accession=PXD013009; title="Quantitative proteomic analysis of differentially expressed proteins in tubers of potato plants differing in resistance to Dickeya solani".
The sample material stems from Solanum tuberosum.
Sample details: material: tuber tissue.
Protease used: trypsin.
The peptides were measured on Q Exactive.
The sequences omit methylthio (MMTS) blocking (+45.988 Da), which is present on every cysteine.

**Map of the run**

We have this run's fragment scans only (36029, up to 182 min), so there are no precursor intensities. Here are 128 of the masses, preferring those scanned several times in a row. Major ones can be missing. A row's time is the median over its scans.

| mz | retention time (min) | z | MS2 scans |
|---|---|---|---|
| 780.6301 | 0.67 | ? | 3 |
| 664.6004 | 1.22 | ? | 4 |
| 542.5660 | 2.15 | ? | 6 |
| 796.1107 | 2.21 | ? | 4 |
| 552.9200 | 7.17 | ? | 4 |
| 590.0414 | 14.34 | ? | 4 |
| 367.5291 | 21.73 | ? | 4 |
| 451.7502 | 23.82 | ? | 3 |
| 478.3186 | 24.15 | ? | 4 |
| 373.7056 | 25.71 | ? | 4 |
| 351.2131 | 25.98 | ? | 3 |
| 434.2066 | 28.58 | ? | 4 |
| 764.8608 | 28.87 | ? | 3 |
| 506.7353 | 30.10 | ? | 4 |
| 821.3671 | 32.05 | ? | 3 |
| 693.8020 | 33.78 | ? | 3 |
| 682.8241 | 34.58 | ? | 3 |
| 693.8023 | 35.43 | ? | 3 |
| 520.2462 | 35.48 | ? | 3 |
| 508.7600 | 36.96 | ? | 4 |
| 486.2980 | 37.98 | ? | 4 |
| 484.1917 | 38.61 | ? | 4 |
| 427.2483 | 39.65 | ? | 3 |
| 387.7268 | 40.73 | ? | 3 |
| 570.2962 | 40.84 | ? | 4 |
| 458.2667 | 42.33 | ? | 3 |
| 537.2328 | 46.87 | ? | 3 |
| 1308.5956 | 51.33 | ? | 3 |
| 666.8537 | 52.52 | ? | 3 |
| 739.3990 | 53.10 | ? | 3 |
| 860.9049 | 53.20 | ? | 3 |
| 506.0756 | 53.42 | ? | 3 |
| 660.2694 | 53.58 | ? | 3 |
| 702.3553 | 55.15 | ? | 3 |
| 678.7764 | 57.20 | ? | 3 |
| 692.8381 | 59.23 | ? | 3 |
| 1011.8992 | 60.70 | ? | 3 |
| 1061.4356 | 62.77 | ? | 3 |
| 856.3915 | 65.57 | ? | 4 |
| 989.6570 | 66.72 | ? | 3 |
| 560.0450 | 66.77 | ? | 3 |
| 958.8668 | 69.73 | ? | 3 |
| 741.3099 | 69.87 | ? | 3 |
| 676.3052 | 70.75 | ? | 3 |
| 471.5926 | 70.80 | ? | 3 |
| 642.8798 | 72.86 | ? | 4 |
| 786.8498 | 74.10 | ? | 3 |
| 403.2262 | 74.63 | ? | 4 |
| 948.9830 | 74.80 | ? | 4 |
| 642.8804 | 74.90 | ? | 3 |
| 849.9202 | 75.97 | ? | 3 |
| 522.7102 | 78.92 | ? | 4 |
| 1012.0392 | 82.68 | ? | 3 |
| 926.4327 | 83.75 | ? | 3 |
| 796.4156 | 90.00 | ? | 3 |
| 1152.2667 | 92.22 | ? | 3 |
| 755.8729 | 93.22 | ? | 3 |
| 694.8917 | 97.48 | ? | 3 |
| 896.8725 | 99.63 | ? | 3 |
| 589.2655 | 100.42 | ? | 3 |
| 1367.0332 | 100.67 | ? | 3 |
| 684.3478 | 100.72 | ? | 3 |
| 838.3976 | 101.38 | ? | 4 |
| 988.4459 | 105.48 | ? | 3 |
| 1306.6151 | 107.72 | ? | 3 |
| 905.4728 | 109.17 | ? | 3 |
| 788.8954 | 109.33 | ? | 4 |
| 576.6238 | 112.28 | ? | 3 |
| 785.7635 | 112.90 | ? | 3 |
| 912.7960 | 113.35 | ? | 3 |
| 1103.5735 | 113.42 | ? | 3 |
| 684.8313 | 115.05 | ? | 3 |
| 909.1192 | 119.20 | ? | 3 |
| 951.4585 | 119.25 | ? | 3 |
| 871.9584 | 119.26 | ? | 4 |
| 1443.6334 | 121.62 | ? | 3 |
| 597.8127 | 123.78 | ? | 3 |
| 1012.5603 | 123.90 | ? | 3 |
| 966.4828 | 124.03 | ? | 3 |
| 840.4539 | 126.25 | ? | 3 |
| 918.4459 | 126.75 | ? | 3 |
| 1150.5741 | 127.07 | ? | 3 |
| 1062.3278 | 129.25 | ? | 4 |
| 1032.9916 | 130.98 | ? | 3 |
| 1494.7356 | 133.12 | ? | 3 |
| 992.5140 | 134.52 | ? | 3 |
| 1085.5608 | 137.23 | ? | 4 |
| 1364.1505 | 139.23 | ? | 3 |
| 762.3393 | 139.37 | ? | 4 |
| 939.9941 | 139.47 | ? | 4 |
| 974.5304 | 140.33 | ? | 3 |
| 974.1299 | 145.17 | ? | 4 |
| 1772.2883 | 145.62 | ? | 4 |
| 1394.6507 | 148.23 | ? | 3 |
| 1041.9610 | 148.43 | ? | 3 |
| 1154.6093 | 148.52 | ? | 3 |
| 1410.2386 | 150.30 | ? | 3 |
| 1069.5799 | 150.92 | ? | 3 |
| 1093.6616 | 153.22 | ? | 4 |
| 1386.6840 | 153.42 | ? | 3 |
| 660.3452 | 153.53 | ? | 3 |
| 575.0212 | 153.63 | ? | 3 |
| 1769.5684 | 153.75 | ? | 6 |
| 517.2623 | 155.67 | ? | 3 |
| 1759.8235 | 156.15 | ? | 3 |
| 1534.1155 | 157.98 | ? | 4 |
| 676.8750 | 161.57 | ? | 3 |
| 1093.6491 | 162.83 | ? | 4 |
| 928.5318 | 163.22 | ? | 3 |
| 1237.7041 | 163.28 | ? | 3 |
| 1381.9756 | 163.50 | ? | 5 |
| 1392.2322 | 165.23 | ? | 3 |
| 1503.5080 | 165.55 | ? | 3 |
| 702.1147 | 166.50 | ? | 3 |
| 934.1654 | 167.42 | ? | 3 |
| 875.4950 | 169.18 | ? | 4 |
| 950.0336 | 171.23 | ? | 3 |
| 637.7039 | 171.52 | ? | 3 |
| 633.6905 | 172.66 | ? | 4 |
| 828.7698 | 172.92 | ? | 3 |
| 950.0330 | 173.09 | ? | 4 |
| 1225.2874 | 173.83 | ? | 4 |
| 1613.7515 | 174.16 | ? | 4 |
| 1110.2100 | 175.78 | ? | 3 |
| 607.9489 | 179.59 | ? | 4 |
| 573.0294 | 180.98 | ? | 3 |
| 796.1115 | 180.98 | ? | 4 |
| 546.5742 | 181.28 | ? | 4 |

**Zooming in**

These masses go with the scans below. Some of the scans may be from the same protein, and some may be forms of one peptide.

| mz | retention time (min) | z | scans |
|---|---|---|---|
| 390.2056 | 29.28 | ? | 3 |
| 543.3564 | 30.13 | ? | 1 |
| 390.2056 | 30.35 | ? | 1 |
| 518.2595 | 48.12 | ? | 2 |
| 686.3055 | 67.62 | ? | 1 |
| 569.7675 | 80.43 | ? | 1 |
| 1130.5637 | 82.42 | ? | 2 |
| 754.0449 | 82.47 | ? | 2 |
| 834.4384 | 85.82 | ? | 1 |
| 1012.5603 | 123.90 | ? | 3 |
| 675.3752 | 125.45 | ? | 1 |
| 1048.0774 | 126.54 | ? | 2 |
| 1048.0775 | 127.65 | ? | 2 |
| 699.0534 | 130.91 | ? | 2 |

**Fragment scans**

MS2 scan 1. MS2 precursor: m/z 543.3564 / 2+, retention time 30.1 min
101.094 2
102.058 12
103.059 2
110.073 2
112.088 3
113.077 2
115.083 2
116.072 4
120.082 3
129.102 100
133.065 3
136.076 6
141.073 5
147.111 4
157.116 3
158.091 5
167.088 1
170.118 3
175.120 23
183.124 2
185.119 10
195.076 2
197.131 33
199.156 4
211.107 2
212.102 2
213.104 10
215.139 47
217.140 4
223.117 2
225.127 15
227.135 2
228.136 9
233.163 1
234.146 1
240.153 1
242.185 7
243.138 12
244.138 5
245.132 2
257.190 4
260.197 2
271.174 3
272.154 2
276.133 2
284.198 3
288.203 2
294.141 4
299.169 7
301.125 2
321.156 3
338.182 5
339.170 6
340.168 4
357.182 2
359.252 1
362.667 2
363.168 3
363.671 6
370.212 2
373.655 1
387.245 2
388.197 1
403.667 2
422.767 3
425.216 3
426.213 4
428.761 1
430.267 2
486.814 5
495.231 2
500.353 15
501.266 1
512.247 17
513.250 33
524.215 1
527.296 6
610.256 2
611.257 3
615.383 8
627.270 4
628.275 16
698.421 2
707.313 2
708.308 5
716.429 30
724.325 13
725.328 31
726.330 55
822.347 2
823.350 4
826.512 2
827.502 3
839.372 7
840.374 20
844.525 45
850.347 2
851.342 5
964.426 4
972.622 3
Interpreted peaks:
- 175.12: y1
- 288.20: y2
- 500.35: y4
- 615.38: y5
- 716.43: y6
- 844.53: y7
- 422.77: y7++
- 972.62: y8
- 486.81: y8++
- 242.19: b2
- 158.09: y1-NH3
- 271.17: y2-NH3
- 698.42: y6-H2O
- 826.51: y7-H2O
- 827.50: y7-NH3
- 112.09: immonium R-NH3
Match: IKKTDLVIR
Assignment confidence: 98%
From: Cysteine protease inhibitor 10 (O24383)

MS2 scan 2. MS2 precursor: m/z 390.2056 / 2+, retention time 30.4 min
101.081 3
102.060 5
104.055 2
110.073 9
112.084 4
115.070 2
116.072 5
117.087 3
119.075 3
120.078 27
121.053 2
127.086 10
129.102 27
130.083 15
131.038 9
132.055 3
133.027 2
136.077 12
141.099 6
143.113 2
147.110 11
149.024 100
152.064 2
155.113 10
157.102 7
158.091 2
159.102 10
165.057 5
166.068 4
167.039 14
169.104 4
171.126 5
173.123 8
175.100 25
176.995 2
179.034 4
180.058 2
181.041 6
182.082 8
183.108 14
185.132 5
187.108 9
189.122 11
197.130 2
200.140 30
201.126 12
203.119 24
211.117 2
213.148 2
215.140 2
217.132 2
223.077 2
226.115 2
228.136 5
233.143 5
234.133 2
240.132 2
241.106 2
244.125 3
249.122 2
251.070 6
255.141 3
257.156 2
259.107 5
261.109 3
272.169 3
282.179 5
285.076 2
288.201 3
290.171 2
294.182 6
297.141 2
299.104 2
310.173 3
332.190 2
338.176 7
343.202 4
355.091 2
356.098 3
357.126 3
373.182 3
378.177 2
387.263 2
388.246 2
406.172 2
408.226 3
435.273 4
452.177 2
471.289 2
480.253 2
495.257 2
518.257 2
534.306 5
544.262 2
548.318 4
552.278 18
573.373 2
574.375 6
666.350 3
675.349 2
Interpreted peaks:
- 147.11: y1
- 294.18: y2
- 408.23: y3
- 495.26: y4
- 552.28: y5
- 228.14: b2
- 129.10: y1-H2O
- 200.14: a2
Match: NIGSNFK
Assignment confidence: 95%
From: Cysteine protease inhibitor 10 (O24383)

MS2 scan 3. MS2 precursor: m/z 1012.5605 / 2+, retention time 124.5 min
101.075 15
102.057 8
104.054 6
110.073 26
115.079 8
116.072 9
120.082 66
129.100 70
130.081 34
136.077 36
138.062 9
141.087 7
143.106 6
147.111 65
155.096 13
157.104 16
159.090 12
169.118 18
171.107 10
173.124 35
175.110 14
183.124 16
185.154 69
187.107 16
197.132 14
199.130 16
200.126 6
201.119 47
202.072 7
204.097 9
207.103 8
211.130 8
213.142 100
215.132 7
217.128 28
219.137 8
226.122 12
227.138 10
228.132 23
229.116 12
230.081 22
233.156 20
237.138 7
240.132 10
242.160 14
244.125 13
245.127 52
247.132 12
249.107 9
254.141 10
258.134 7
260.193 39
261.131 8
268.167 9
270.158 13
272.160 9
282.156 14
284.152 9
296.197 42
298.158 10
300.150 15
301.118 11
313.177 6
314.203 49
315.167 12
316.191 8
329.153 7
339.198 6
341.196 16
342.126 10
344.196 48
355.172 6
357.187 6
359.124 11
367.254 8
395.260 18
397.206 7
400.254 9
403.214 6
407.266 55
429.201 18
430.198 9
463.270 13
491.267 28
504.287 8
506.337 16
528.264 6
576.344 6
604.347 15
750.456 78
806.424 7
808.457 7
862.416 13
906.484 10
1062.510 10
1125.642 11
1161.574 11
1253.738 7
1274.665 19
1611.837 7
Interpreted peaks:
- 147.11: y1
- 260.19: y2
- 407.27: y3
- 506.34: y4
- 750.46: y6
- 1125.64: y9
- 1253.74: y10
- 1611.84: y13
- 806.42: y13++
- 906.48: y15++
- 314.20: b3
- 1161.57: b10
- 1274.67: b11
- 296.20: b3-H2O
- 395.26: b4-H2O
- 315.17: internal TVN
- 344.20: internal PFV
- 491.27: internal PFVF
- 604.35: internal PFVFI
- 120.08: immonium F
Match: LVTVNDEKDFIPFVFIK
Assignment confidence: 99%
From: Cysteine protease inhibitor 10 (O24383)

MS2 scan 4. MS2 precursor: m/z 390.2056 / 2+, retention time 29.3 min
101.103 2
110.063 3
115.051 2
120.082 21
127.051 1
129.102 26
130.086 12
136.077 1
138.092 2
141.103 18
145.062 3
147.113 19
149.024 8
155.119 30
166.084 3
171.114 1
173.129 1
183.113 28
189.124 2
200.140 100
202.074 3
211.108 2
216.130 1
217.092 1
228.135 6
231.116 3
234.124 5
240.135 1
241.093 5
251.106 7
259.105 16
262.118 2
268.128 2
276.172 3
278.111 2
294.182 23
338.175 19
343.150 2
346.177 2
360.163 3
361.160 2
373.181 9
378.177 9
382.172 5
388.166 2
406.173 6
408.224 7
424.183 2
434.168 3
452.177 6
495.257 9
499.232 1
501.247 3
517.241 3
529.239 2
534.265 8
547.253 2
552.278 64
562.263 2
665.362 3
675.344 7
The same precursor as scan 2. Recurring here: that scan's b2, y1, y2, y3, y4 and y5.
Interpreted peaks:
- 147.11: y1
- 294.18: y2
- 408.22: y3
- 495.26: y4
- 552.28: y5
- 665.36: y6
- 228.14: b2
- 129.10: y1-H2O
- 130.09: y1-NH3
- 276.17: y2-H2O
- 534.27: y5-H2O
- 211.11: b2-NH3
- 268.13: b3-NH3
- 200.14: a2
- 127.05: internal GS-H2O
- 145.06: internal GS
- 171.11: internal IG
- 234.12: internal NF-CO
- 241.09: internal GSN-H2O
- 259.11: internal GSN
- 262.12: internal NF
- 406.17: internal GSNF
- 120.08: immonium F
Match: NIGSNFK
Assignment confidence: 99%
From: Cysteine protease inhibitor 10 (O24383)

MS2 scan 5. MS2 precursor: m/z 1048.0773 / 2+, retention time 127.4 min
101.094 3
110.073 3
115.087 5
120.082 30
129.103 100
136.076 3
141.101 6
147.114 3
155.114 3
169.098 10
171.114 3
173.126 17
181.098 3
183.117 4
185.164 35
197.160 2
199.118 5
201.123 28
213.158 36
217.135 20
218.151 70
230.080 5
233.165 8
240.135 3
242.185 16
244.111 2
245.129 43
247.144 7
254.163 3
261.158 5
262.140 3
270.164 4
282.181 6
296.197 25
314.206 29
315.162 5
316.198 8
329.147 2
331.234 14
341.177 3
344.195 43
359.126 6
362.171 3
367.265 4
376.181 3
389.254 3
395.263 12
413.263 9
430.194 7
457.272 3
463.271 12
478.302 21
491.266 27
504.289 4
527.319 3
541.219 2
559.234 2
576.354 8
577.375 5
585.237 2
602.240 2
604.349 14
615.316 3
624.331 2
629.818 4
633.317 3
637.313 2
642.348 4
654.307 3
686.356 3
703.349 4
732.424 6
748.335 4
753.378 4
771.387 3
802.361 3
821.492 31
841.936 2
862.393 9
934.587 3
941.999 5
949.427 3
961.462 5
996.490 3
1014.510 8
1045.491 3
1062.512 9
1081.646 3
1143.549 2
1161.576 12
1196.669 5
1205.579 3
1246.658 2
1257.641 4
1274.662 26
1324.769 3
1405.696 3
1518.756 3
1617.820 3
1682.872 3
Compared with scan 3, this peptide measures about 71.03 Da heavier. Shared peaks include scan 3's b3, b10 and b11. Moved by the same mass: scan 3's y1 to 218.15 (y2 here), y2 to 331.23 (y3 here), y3 to 478.30 (y4 here), y4 to 577.38 (y5 here), y6 to 821.49 (y7 here).
Interpreted peaks:
- 218.15: y2
- 331.23: y3
- 478.30: y4
- 577.38: y5
- 821.49: y7
- 934.59: y8
- 1081.65: y9
- 1196.67: y10
- 1324.77: y11
- 1682.87: y14
- 841.94: y14++
- 942.00: y16++
- 213.16: b2
- 314.21: b3
- 527.32: b5
- 642.35: b6
- 771.39: b7
- 1014.51: b9
- 1161.58: b10
- 1274.66: b11
- 686.36: b12++
- 201.12: y2-NH3
- 296.20: b3-H2O
- 395.26: b4-H2O
- 624.33: b6-H2O
- 753.38: b7-H2O
- 996.49: b9-H2O
- 1143.55: b10-H2O
- 1257.64: b11-NH3
- 185.16: a2
- 217.14: internal PF-CO
- 233.17: internal FI-CO
- 242.19: internal IK
- 245.13: internal PF
- 247.14: internal FV
- 261.16: internal FI
- 329.15: internal VND
- 344.20: internal PFV
- 389.25: internal FIK
- 430.19: internal TVND
- 491.27: internal PFVF
- 604.35: internal PFVFI
- 120.08: immonium F
Match: LVTVNDEKDFIPFVFIKA
Assignment confidence: 99%
From: Cysteine protease inhibitor 10 (O24383)

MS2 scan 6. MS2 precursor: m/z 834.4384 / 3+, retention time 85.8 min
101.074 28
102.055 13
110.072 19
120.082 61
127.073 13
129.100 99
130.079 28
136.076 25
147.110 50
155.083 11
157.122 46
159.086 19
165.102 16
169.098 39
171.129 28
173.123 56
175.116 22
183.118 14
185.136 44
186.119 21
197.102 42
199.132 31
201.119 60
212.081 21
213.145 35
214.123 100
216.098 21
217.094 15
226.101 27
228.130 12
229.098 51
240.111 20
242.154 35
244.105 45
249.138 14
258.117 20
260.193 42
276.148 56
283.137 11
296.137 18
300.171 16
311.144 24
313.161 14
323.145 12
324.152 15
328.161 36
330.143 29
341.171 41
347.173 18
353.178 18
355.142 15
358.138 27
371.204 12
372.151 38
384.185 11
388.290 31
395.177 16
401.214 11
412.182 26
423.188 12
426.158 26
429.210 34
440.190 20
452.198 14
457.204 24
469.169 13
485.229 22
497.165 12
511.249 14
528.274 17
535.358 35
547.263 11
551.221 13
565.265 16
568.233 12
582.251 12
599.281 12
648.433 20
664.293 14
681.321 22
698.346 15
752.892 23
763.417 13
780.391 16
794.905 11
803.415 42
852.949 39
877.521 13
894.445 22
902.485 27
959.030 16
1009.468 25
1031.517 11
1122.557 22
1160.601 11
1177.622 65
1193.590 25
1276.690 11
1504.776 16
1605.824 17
Interpreted peaks:
- 147.11: y1
- 260.19: y2
- 388.29: y3
- 535.36: y4
- 877.52: y7
- 1177.62: y10
- 1276.69: y11
- 1504.78: y14
- 752.89: y14++
- 1605.82: y15
- 803.42: y15++
- 852.95: y16++
- 902.49: y17++
- 959.03: y18++
- 328.16: b3
- 457.20: b4
- 698.35: b6
- 1160.60: y10-NH3
- 794.91: y15-NH3++
- 568.23: b5-NH3
- 681.32: b6-NH3
- 780.39: b7-NH3
- 300.17: a3
- 429.21: a4
- 216.10: internal TGG
- 330.14: internal TGGN
- 358.14: internal NNE
- 372.15: internal NEQ
- 102.06: immonium E
- 120.08: immonium F
Match: VNNEQLVVTGGNVGNENDIFKIK
Assignment confidence: 99%
From: Cysteine protease inhibitor 10 (O24383)

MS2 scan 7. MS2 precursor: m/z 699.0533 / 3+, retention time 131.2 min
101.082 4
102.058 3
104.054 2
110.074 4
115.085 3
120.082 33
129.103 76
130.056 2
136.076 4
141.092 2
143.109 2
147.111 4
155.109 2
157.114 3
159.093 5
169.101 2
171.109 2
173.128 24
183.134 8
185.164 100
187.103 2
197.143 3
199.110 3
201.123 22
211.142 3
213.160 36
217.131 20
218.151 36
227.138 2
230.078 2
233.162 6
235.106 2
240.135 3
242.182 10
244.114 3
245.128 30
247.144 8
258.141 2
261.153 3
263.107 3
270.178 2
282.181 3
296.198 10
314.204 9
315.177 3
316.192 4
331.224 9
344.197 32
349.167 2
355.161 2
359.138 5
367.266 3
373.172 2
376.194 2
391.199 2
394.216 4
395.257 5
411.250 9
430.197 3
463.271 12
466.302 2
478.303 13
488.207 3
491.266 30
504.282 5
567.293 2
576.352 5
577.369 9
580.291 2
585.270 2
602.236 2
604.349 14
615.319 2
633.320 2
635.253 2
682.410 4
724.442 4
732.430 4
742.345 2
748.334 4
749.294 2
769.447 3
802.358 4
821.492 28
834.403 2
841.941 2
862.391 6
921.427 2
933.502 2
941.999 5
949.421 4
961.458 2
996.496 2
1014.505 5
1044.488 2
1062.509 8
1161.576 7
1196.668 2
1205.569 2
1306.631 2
Same neutral mass as scan 5, in a different charge state, but 4 min later. Shared peaks include scan 5's b10, y2, y4, y5, y7, y10, y14++ and y16++.
Interpreted peaks:
- 218.15: y2
- 478.30: y4
- 577.37: y5
- 724.44: y6
- 821.49: y7
- 411.25: y7++
- 1196.67: y10
- 841.94: y14++
- 942.00: y16++
- 213.16: b2
- 314.20: b3
- 1014.51: b9
- 1161.58: b10
- 201.12: y2-NH3
- 933.50: y16-NH3++
- 296.20: b3-H2O
- 996.50: b9-H2O
- 185.16: a2
- 211.14: internal IP
- 217.13: internal PF-CO
- 230.08: internal ND
- 245.13: internal PF
- 247.14: internal FV
- 344.20: internal PFV
- 355.16: internal DEK-H2O
- 373.17: internal DEK
- 391.20: internal KDF
- 491.27: internal PFVF
- 504.28: internal KDFI
- 604.35: internal PFVFI
- 120.08: immonium F
Match: LVTVNDEKDFIPFVFIKA
Assignment confidence: 99%
From: Cysteine protease inhibitor 10 (O24383)

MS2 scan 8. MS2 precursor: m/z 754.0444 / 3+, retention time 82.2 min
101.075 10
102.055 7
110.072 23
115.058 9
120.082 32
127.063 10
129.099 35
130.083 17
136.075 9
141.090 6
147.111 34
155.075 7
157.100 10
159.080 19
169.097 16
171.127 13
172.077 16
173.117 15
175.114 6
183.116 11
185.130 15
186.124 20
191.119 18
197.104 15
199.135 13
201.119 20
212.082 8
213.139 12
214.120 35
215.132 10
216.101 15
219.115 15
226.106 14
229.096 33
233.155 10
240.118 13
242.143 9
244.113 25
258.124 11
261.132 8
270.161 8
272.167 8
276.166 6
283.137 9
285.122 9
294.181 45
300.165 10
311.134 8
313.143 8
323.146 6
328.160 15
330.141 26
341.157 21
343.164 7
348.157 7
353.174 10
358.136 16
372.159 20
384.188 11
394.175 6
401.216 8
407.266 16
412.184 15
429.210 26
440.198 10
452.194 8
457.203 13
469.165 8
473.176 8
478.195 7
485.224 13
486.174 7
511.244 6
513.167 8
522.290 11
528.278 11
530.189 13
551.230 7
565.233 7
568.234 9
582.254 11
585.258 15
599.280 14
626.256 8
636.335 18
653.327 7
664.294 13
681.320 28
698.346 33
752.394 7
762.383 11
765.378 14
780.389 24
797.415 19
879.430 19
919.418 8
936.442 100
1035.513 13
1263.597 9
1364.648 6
Compared with scan 6, the neutral mass is about 241.18 Da lighter. Recurring here: that scan's b3, b4, b6 and y1. Shifted by that mass: that scan's y4 to 294.18 (y2 here), y7 to 636.34 (y5 here), y10 to 936.44 (y8 here), y11 to 1035.51 (y9 here), y14 to 1263.60 (y12 here).
Interpreted peaks:
- 147.11: y1
- 294.18: y2
- 407.27: y3
- 522.29: y4
- 636.34: y5
- 765.38: y6
- 879.43: y7
- 936.44: y8
- 1035.51: y9
- 1263.60: y12
- 1364.65: y13
- 214.12: b2
- 328.16: b3
- 457.20: b4
- 585.26: b5
- 698.35: b6
- 797.42: b7
- 919.42: y8-NH3
- 311.13: b3-NH3
- 568.23: b5-NH3
- 681.32: b6-NH3
- 780.39: b7-NH3
- 186.12: a2
- 300.17: a3
- 429.21: a4
- 330.14: internal TGGN
- 343.16: internal NDI
- 358.14: internal NNE
- 102.06: immonium E
- 120.08: immonium F
Match: VNNEQLVVTGGNVGNENDIFK
Assignment confidence: 99%
From: Cysteine protease inhibitor 10 (O24383)

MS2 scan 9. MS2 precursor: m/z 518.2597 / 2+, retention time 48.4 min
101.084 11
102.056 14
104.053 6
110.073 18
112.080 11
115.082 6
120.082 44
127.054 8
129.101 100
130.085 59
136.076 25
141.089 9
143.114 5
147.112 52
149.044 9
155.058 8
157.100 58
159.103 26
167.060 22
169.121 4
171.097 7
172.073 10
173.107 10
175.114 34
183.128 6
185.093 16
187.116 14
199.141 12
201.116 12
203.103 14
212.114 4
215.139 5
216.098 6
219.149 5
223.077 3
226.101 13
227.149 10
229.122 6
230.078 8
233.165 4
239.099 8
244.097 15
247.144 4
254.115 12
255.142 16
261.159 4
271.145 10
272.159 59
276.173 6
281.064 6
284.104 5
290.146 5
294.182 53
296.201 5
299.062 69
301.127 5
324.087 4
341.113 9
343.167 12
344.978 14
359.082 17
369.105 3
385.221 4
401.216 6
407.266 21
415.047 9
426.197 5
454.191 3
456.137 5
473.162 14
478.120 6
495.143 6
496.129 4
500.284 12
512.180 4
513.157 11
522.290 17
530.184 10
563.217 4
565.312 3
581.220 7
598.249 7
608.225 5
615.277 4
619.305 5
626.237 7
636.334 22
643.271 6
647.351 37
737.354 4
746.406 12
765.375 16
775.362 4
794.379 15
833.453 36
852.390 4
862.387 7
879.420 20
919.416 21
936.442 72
Compared with scan 8, the neutral mass is about 1224.61 Da lighter. Shared peaks include that scan's y1, y2, y3, y4, y5, y6, y7 and y8.
Interpreted peaks:
- 147.11: y1
- 294.18: y2
- 407.27: y3
- 522.29: y4
- 636.33: y5
- 765.38: y6
- 879.42: y7
- 936.44: y8
- 157.10: b2
- 271.15: b3
- 130.09: y1-NH3
- 276.17: y2-H2O
- 619.31: y5-NH3
- 862.39: y7-NH3
- 919.42: y8-NH3
- 254.12: b3-NH3
- 129.10: a2
- 473.16: internal NEND
- 102.06: immonium E
- 120.08: immonium F
Match: VGNENDIFK
Assignment confidence: 99%
From: Cysteine protease inhibitor 10 (O24383)

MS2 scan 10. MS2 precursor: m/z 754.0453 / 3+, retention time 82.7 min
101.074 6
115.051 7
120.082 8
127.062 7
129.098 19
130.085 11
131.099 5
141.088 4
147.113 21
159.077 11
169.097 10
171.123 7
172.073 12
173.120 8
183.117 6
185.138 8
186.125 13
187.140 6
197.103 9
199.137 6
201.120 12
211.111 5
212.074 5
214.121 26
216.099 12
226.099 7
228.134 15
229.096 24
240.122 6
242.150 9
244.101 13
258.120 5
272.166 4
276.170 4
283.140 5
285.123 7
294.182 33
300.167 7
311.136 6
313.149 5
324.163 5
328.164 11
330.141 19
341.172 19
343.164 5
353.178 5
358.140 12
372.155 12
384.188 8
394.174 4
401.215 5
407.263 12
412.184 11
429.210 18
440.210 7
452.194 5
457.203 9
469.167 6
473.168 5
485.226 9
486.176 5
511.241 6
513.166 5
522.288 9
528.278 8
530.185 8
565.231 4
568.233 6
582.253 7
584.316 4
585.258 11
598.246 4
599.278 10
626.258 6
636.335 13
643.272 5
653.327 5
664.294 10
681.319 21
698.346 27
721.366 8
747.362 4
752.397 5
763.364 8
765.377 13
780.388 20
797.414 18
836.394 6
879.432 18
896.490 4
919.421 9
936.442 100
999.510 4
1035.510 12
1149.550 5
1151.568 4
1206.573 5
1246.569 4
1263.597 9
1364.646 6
The same precursor as scan 8. Shared peaks include that scan's y3, y4, y5, y6, y8, y9, y12 and y13.
Interpreted peaks:
- 147.11: y1
- 294.18: y2
- 407.26: y3
- 522.29: y4
- 636.34: y5
- 765.38: y6
- 440.21: y7++
- 936.44: y8
- 1035.51: y9
- 1149.55: y10
- 1206.57: y11
- 1263.60: y12
- 1364.65: y13
- 214.12: b2
- 328.16: b3
- 457.20: b4
- 585.26: b5
- 698.35: b6
- 797.41: b7
- 896.49: b8
- 130.09: y1-NH3
- 276.17: y2-H2O
- 747.36: y6-H2O
- 919.42: y8-NH3
- 1246.57: y12-NH3
- 311.14: b3-NH3
- 568.23: b5-NH3
- 681.32: b6-NH3
- 780.39: b7-NH3
- 186.13: a2
- 300.17: a3
- 429.21: a4
- 115.05: internal GG
- 159.08: internal TG
- 172.07: internal GN
- 216.10: internal TGG
- 242.15: internal QL
- 330.14: internal TGGN
- 343.16: internal NDI
- 120.08: immonium F
Match: VNNEQLVVTGGNVGNENDIFK
Assignment confidence: 99%
From: Cysteine protease inhibitor 10 (O24383)

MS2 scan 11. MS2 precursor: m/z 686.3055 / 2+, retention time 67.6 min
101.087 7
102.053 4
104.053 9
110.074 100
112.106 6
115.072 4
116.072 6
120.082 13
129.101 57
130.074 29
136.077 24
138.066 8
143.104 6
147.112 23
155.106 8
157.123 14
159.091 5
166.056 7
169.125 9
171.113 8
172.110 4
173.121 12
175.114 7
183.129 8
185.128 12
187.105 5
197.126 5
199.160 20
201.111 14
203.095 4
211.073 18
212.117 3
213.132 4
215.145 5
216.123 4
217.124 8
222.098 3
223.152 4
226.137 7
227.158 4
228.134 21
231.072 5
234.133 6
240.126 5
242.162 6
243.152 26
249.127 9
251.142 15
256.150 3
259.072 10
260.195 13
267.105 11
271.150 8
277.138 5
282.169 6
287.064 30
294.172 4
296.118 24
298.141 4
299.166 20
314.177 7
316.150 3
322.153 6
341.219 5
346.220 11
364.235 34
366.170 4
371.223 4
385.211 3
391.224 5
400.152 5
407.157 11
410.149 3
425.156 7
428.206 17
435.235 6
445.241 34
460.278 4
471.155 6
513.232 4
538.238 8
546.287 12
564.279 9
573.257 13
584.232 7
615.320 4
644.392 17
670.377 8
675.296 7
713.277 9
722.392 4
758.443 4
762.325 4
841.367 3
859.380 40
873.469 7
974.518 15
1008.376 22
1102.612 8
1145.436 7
Interpreted peaks:
- 147.11: y1
- 425.16: y3
- 538.24: y4
- 675.30: y5
- 762.33: y6
- 859.38: y7
- 1008.38: y8
- 1145.44: y9
- 364.24: b3
- 513.23: b4
- 841.37: y7-H2O
- 346.22: b3-H2O
- 322.15: internal PSH
- 435.24: internal PSHL
- 564.28: internal PSHLE
- 713.28: internal PSHLEC
- 110.07: immonium H
Match: LLHCPSHLECK
Assignment confidence: 99%
From: Cysteine protease inhibitor 10 (O24383)

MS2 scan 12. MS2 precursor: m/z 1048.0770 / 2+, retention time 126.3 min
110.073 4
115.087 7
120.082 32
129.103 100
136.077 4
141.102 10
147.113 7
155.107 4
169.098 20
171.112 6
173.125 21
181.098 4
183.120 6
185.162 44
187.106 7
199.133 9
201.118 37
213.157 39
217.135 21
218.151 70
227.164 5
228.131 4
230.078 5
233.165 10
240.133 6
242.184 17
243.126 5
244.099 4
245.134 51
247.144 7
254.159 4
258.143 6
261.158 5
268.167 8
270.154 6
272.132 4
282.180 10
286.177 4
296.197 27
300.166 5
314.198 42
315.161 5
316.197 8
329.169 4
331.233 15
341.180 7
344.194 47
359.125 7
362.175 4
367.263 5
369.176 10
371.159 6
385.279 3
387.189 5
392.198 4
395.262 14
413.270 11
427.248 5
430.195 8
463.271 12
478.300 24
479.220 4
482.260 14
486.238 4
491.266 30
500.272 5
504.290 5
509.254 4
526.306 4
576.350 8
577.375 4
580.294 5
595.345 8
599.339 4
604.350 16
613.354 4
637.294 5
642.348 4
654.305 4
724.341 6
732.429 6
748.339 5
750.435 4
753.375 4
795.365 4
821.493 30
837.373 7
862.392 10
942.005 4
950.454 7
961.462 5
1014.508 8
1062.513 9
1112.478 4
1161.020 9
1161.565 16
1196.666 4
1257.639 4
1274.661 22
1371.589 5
The same precursor as scan 5. Shared peaks include that scan's b11, y2, y3, y4, y5, y7, y10 and y16++.
Interpreted peaks:
- 218.15: y2
- 331.23: y3
- 478.30: y4
- 577.38: y5
- 821.49: y7
- 1196.67: y10
- 942.01: y16++
- 213.16: b2
- 413.27: b4
- 642.35: b6
- 1014.51: b9
- 1161.57: b10
- 1274.66: b11
- 296.20: b3-H2O
- 395.26: b4-H2O
- 753.38: b7-H2O
- 1257.64: b11-NH3
- 185.16: a2
- 385.28: a4
- 344.19: internal PFV
- 430.20: internal TVND
- 491.27: internal PFVF
- 604.35: internal PFVFI
- 120.08: immonium F
Match: LVTVNDEKDFIPFVFIKA
Assignment confidence: 99%
From: Cysteine protease inhibitor 10 (O24383)

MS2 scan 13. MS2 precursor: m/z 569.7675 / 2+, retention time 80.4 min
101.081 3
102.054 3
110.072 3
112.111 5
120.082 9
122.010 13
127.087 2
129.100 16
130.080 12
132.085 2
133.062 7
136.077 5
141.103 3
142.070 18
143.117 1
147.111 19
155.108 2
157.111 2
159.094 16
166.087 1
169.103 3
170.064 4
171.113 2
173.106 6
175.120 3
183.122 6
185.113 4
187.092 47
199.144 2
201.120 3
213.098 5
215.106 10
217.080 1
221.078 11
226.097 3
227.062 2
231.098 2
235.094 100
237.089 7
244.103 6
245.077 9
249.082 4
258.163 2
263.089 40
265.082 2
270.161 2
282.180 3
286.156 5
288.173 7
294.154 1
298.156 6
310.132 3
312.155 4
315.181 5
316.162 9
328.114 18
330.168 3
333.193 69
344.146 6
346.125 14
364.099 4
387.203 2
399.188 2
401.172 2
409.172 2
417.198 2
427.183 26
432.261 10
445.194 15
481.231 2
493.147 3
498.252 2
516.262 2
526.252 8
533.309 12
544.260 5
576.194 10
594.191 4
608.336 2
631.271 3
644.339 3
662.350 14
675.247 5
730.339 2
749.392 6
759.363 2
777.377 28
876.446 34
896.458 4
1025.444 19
Interpreted peaks:
- 147.11: y1
- 333.19: y2
- 432.26: y3
- 533.31: y4
- 662.35: y5
- 777.38: y6
- 876.45: y7
- 1025.44: y8
- 263.09: b2
- 315.18: y2-H2O
- 316.16: y2-NH3
- 644.34: y5-H2O
- 759.36: y6-H2O
- 245.08: b2-H2O
- 344.15: b3-H2O
- 235.09: a2
- 231.10: internal ET
- 286.16: internal VW
- 312.16: internal ETV-H2O
- 328.11: internal DET-H2O
- 330.17: internal ETV
- 346.13: internal DET
- 364.10: internal CVD
- 387.20: internal TVW
- 445.19: internal VDET
- 102.05: immonium E
- 159.09: immonium W
Match: LCVDETVWK
Assignment confidence: 99%
From: Cysteine protease inhibitor 10 (O24383)

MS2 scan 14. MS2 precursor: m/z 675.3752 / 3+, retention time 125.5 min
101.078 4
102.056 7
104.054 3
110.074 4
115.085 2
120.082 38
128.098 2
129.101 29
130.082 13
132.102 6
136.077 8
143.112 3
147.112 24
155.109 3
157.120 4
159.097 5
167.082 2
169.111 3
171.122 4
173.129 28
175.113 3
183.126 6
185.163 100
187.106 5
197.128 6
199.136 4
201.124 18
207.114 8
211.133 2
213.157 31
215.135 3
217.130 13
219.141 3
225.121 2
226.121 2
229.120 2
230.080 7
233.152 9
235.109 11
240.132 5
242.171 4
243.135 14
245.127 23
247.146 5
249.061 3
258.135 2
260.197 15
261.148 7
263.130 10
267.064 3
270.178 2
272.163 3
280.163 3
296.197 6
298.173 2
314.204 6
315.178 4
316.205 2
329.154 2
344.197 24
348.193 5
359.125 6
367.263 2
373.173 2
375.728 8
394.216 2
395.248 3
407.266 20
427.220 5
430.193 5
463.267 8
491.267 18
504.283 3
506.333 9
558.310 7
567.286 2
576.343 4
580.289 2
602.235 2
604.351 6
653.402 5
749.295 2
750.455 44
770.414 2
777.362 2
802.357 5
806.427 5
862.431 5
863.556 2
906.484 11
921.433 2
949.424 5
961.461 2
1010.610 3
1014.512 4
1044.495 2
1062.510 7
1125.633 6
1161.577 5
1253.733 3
Same neutral mass as scan 3, in a different charge state. Shared peaks include that scan's y2, y3, y4, y6, y9, y10, y13++ and y15++.
Interpreted peaks:
- 147.11: y1
- 260.20: y2
- 407.27: y3
- 506.33: y4
- 653.40: y5
- 750.46: y6
- 375.73: y6++
- 1010.61: y8
- 1125.63: y9
- 1253.73: y10
- 806.43: y13++
- 906.48: y15++
- 213.16: b2
- 314.20: b3
- 1014.51: b9
- 1161.58: b10
- 129.10: y1-H2O
- 296.20: b3-H2O
- 185.16: a2
- 173.13: internal VT-CO
- 201.12: internal VT
- 245.13: internal PF
- 247.15: internal FV
- 344.20: internal PFV
- 373.17: internal DEK
- 394.22: internal FVF
- 430.19: internal TVND
- 491.27: internal PFVF
- 504.28: internal KDFI
- 604.35: internal PFVFI
- 102.06: immonium E
- 120.08: immonium F
Match: LVTVNDEKDFIPFVFIK
Assignment confidence: 99%
From: Cysteine protease inhibitor 10 (O24383)

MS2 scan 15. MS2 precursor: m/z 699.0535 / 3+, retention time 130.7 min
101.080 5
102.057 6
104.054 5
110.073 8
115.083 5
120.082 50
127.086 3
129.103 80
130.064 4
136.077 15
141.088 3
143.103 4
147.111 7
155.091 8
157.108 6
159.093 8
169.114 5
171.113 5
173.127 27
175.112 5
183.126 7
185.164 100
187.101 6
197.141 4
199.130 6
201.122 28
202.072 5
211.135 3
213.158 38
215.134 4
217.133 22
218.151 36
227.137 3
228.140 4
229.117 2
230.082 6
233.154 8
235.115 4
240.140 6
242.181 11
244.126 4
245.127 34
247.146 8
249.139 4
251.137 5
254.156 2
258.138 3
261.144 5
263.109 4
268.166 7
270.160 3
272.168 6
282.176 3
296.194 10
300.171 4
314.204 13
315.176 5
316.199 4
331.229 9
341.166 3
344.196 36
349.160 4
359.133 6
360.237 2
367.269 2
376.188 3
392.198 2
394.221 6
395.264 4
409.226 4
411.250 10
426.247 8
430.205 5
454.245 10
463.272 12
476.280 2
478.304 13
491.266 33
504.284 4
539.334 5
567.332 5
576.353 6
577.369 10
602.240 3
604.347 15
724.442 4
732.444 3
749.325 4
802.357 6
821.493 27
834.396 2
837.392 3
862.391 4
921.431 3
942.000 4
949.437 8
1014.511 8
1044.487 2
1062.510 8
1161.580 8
The same precursor as scan 7. Shared peaks include scan 7's b10, y2, y4, y5, y6, y7, y7++ and y16++.
Interpreted peaks:
- 218.15: y2
- 331.23: y3
- 478.30: y4
- 577.37: y5
- 724.44: y6
- 821.49: y7
- 411.25: y7++
- 942.00: y16++
- 213.16: b2
- 314.20: b3
- 1014.51: b9
- 1161.58: b10
- 201.12: y2-NH3
- 296.19: b3-H2O
- 395.26: b4-H2O
- 185.16: a2
- 344.20: internal PFV
- 376.19: internal DFI
- 491.27: internal PFVF
- 504.28: internal KDFI
- 604.35: internal PFVFI
- 732.44: internal PFVFIK
- 120.08: immonium F
Match: LVTVNDEKDFIPFVFIKA
Assignment confidence: 99%
From: Cysteine protease inhibitor 10 (O24383)

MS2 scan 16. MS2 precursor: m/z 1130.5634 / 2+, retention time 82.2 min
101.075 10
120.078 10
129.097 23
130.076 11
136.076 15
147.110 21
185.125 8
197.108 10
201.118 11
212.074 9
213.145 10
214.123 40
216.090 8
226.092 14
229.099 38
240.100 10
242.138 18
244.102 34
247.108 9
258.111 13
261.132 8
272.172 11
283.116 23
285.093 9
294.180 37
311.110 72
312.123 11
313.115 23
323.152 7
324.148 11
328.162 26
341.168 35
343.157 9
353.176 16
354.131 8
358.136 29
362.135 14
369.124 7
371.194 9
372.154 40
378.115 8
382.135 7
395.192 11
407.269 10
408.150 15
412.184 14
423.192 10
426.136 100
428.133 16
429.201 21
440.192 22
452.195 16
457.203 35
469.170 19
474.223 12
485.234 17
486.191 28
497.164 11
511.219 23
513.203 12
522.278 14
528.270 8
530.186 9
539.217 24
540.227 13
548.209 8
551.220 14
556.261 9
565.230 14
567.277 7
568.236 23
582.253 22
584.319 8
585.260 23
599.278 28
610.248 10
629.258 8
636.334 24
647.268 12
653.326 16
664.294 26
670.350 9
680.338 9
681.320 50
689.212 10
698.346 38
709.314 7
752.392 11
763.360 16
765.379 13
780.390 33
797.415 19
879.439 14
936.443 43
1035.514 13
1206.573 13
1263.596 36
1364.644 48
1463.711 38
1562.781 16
The same neutral mass as scan 8, in a different charge state and at about the same time. Recurring here: that scan's y2, y3, y5, y6, y8, y9, y12 and y13.
Interpreted peaks:
- 147.11: y1
- 294.18: y2
- 407.27: y3
- 636.33: y5
- 765.38: y6
- 936.44: y8
- 1035.51: y9
- 1206.57: y11
- 1263.60: y12
- 1364.64: y13
- 1463.71: y14
- 1562.78: y15
- 328.16: b3
- 457.20: b4
- 585.26: b5
- 698.35: b6
- 797.42: b7
- 568.24: b5-NH3
- 680.34: b6-H2O
- 681.32: b6-NH3
- 780.39: b7-NH3
- 670.35: a6
- 358.14: internal NNE
- 371.19: internal EQL
- 372.15: internal NEQ
- 485.23: internal NEQL
- 486.19: internal NNEQ
Match: VNNEQLVVTGGNVGNENDIFK
Assignment confidence: 99%
From: Cysteine protease inhibitor 10 (O24383)

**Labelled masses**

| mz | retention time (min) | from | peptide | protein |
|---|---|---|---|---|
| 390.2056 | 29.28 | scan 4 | NIGSNFK | Cysteine protease inhibitor 10 (O24383) |
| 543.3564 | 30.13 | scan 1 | IKKTDLVIR | Cysteine protease inhibitor 10 (O24383) |
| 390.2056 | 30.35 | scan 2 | NIGSNFK | Cysteine protease inhibitor 10 (O24383) |
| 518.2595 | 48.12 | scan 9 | VGNENDIFK | Cysteine protease inhibitor 10 (O24383) |
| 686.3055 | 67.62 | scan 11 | LLHCPSHLECK | Cysteine protease inhibitor 10 (O24383) |
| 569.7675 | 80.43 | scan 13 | LCVDETVWK | Cysteine protease inhibitor 10 (O24383) |
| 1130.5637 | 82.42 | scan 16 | VNNEQLVVTGGNVGNENDIFK | Cysteine protease inhibitor 10 (O24383) |
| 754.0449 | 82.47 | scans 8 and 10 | VNNEQLVVTGGNVGNENDIFK | Cysteine protease inhibitor 10 (O24383) |
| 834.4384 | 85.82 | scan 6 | VNNEQLVVTGGNVGNENDIFKIK | Cysteine protease inhibitor 10 (O24383) |
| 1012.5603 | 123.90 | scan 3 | LVTVNDEKDFIPFVFIK | Cysteine protease inhibitor 10 (O24383) |
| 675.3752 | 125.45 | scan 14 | LVTVNDEKDFIPFVFIK | Cysteine protease inhibitor 10 (O24383) |
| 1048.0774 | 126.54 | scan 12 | LVTVNDEKDFIPFVFIKA | Cysteine protease inhibitor 10 (O24383) |
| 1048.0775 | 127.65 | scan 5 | LVTVNDEKDFIPFVFIKA | Cysteine protease inhibitor 10 (O24383) |
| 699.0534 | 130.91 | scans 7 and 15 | LVTVNDEKDFIPFVFIKA | Cysteine protease inhibitor 10 (O24383) |

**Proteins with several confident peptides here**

- Scans 1, 2, 3, 4, 5, 6, 7, 8, 9, 10, 11, 12, 13, 14, 15 and 16: 9 peptides of Cysteine protease inhibitor 10 (O24383). These scans cover residues 100-138, 146-163 and 169-186 of its 186 residues.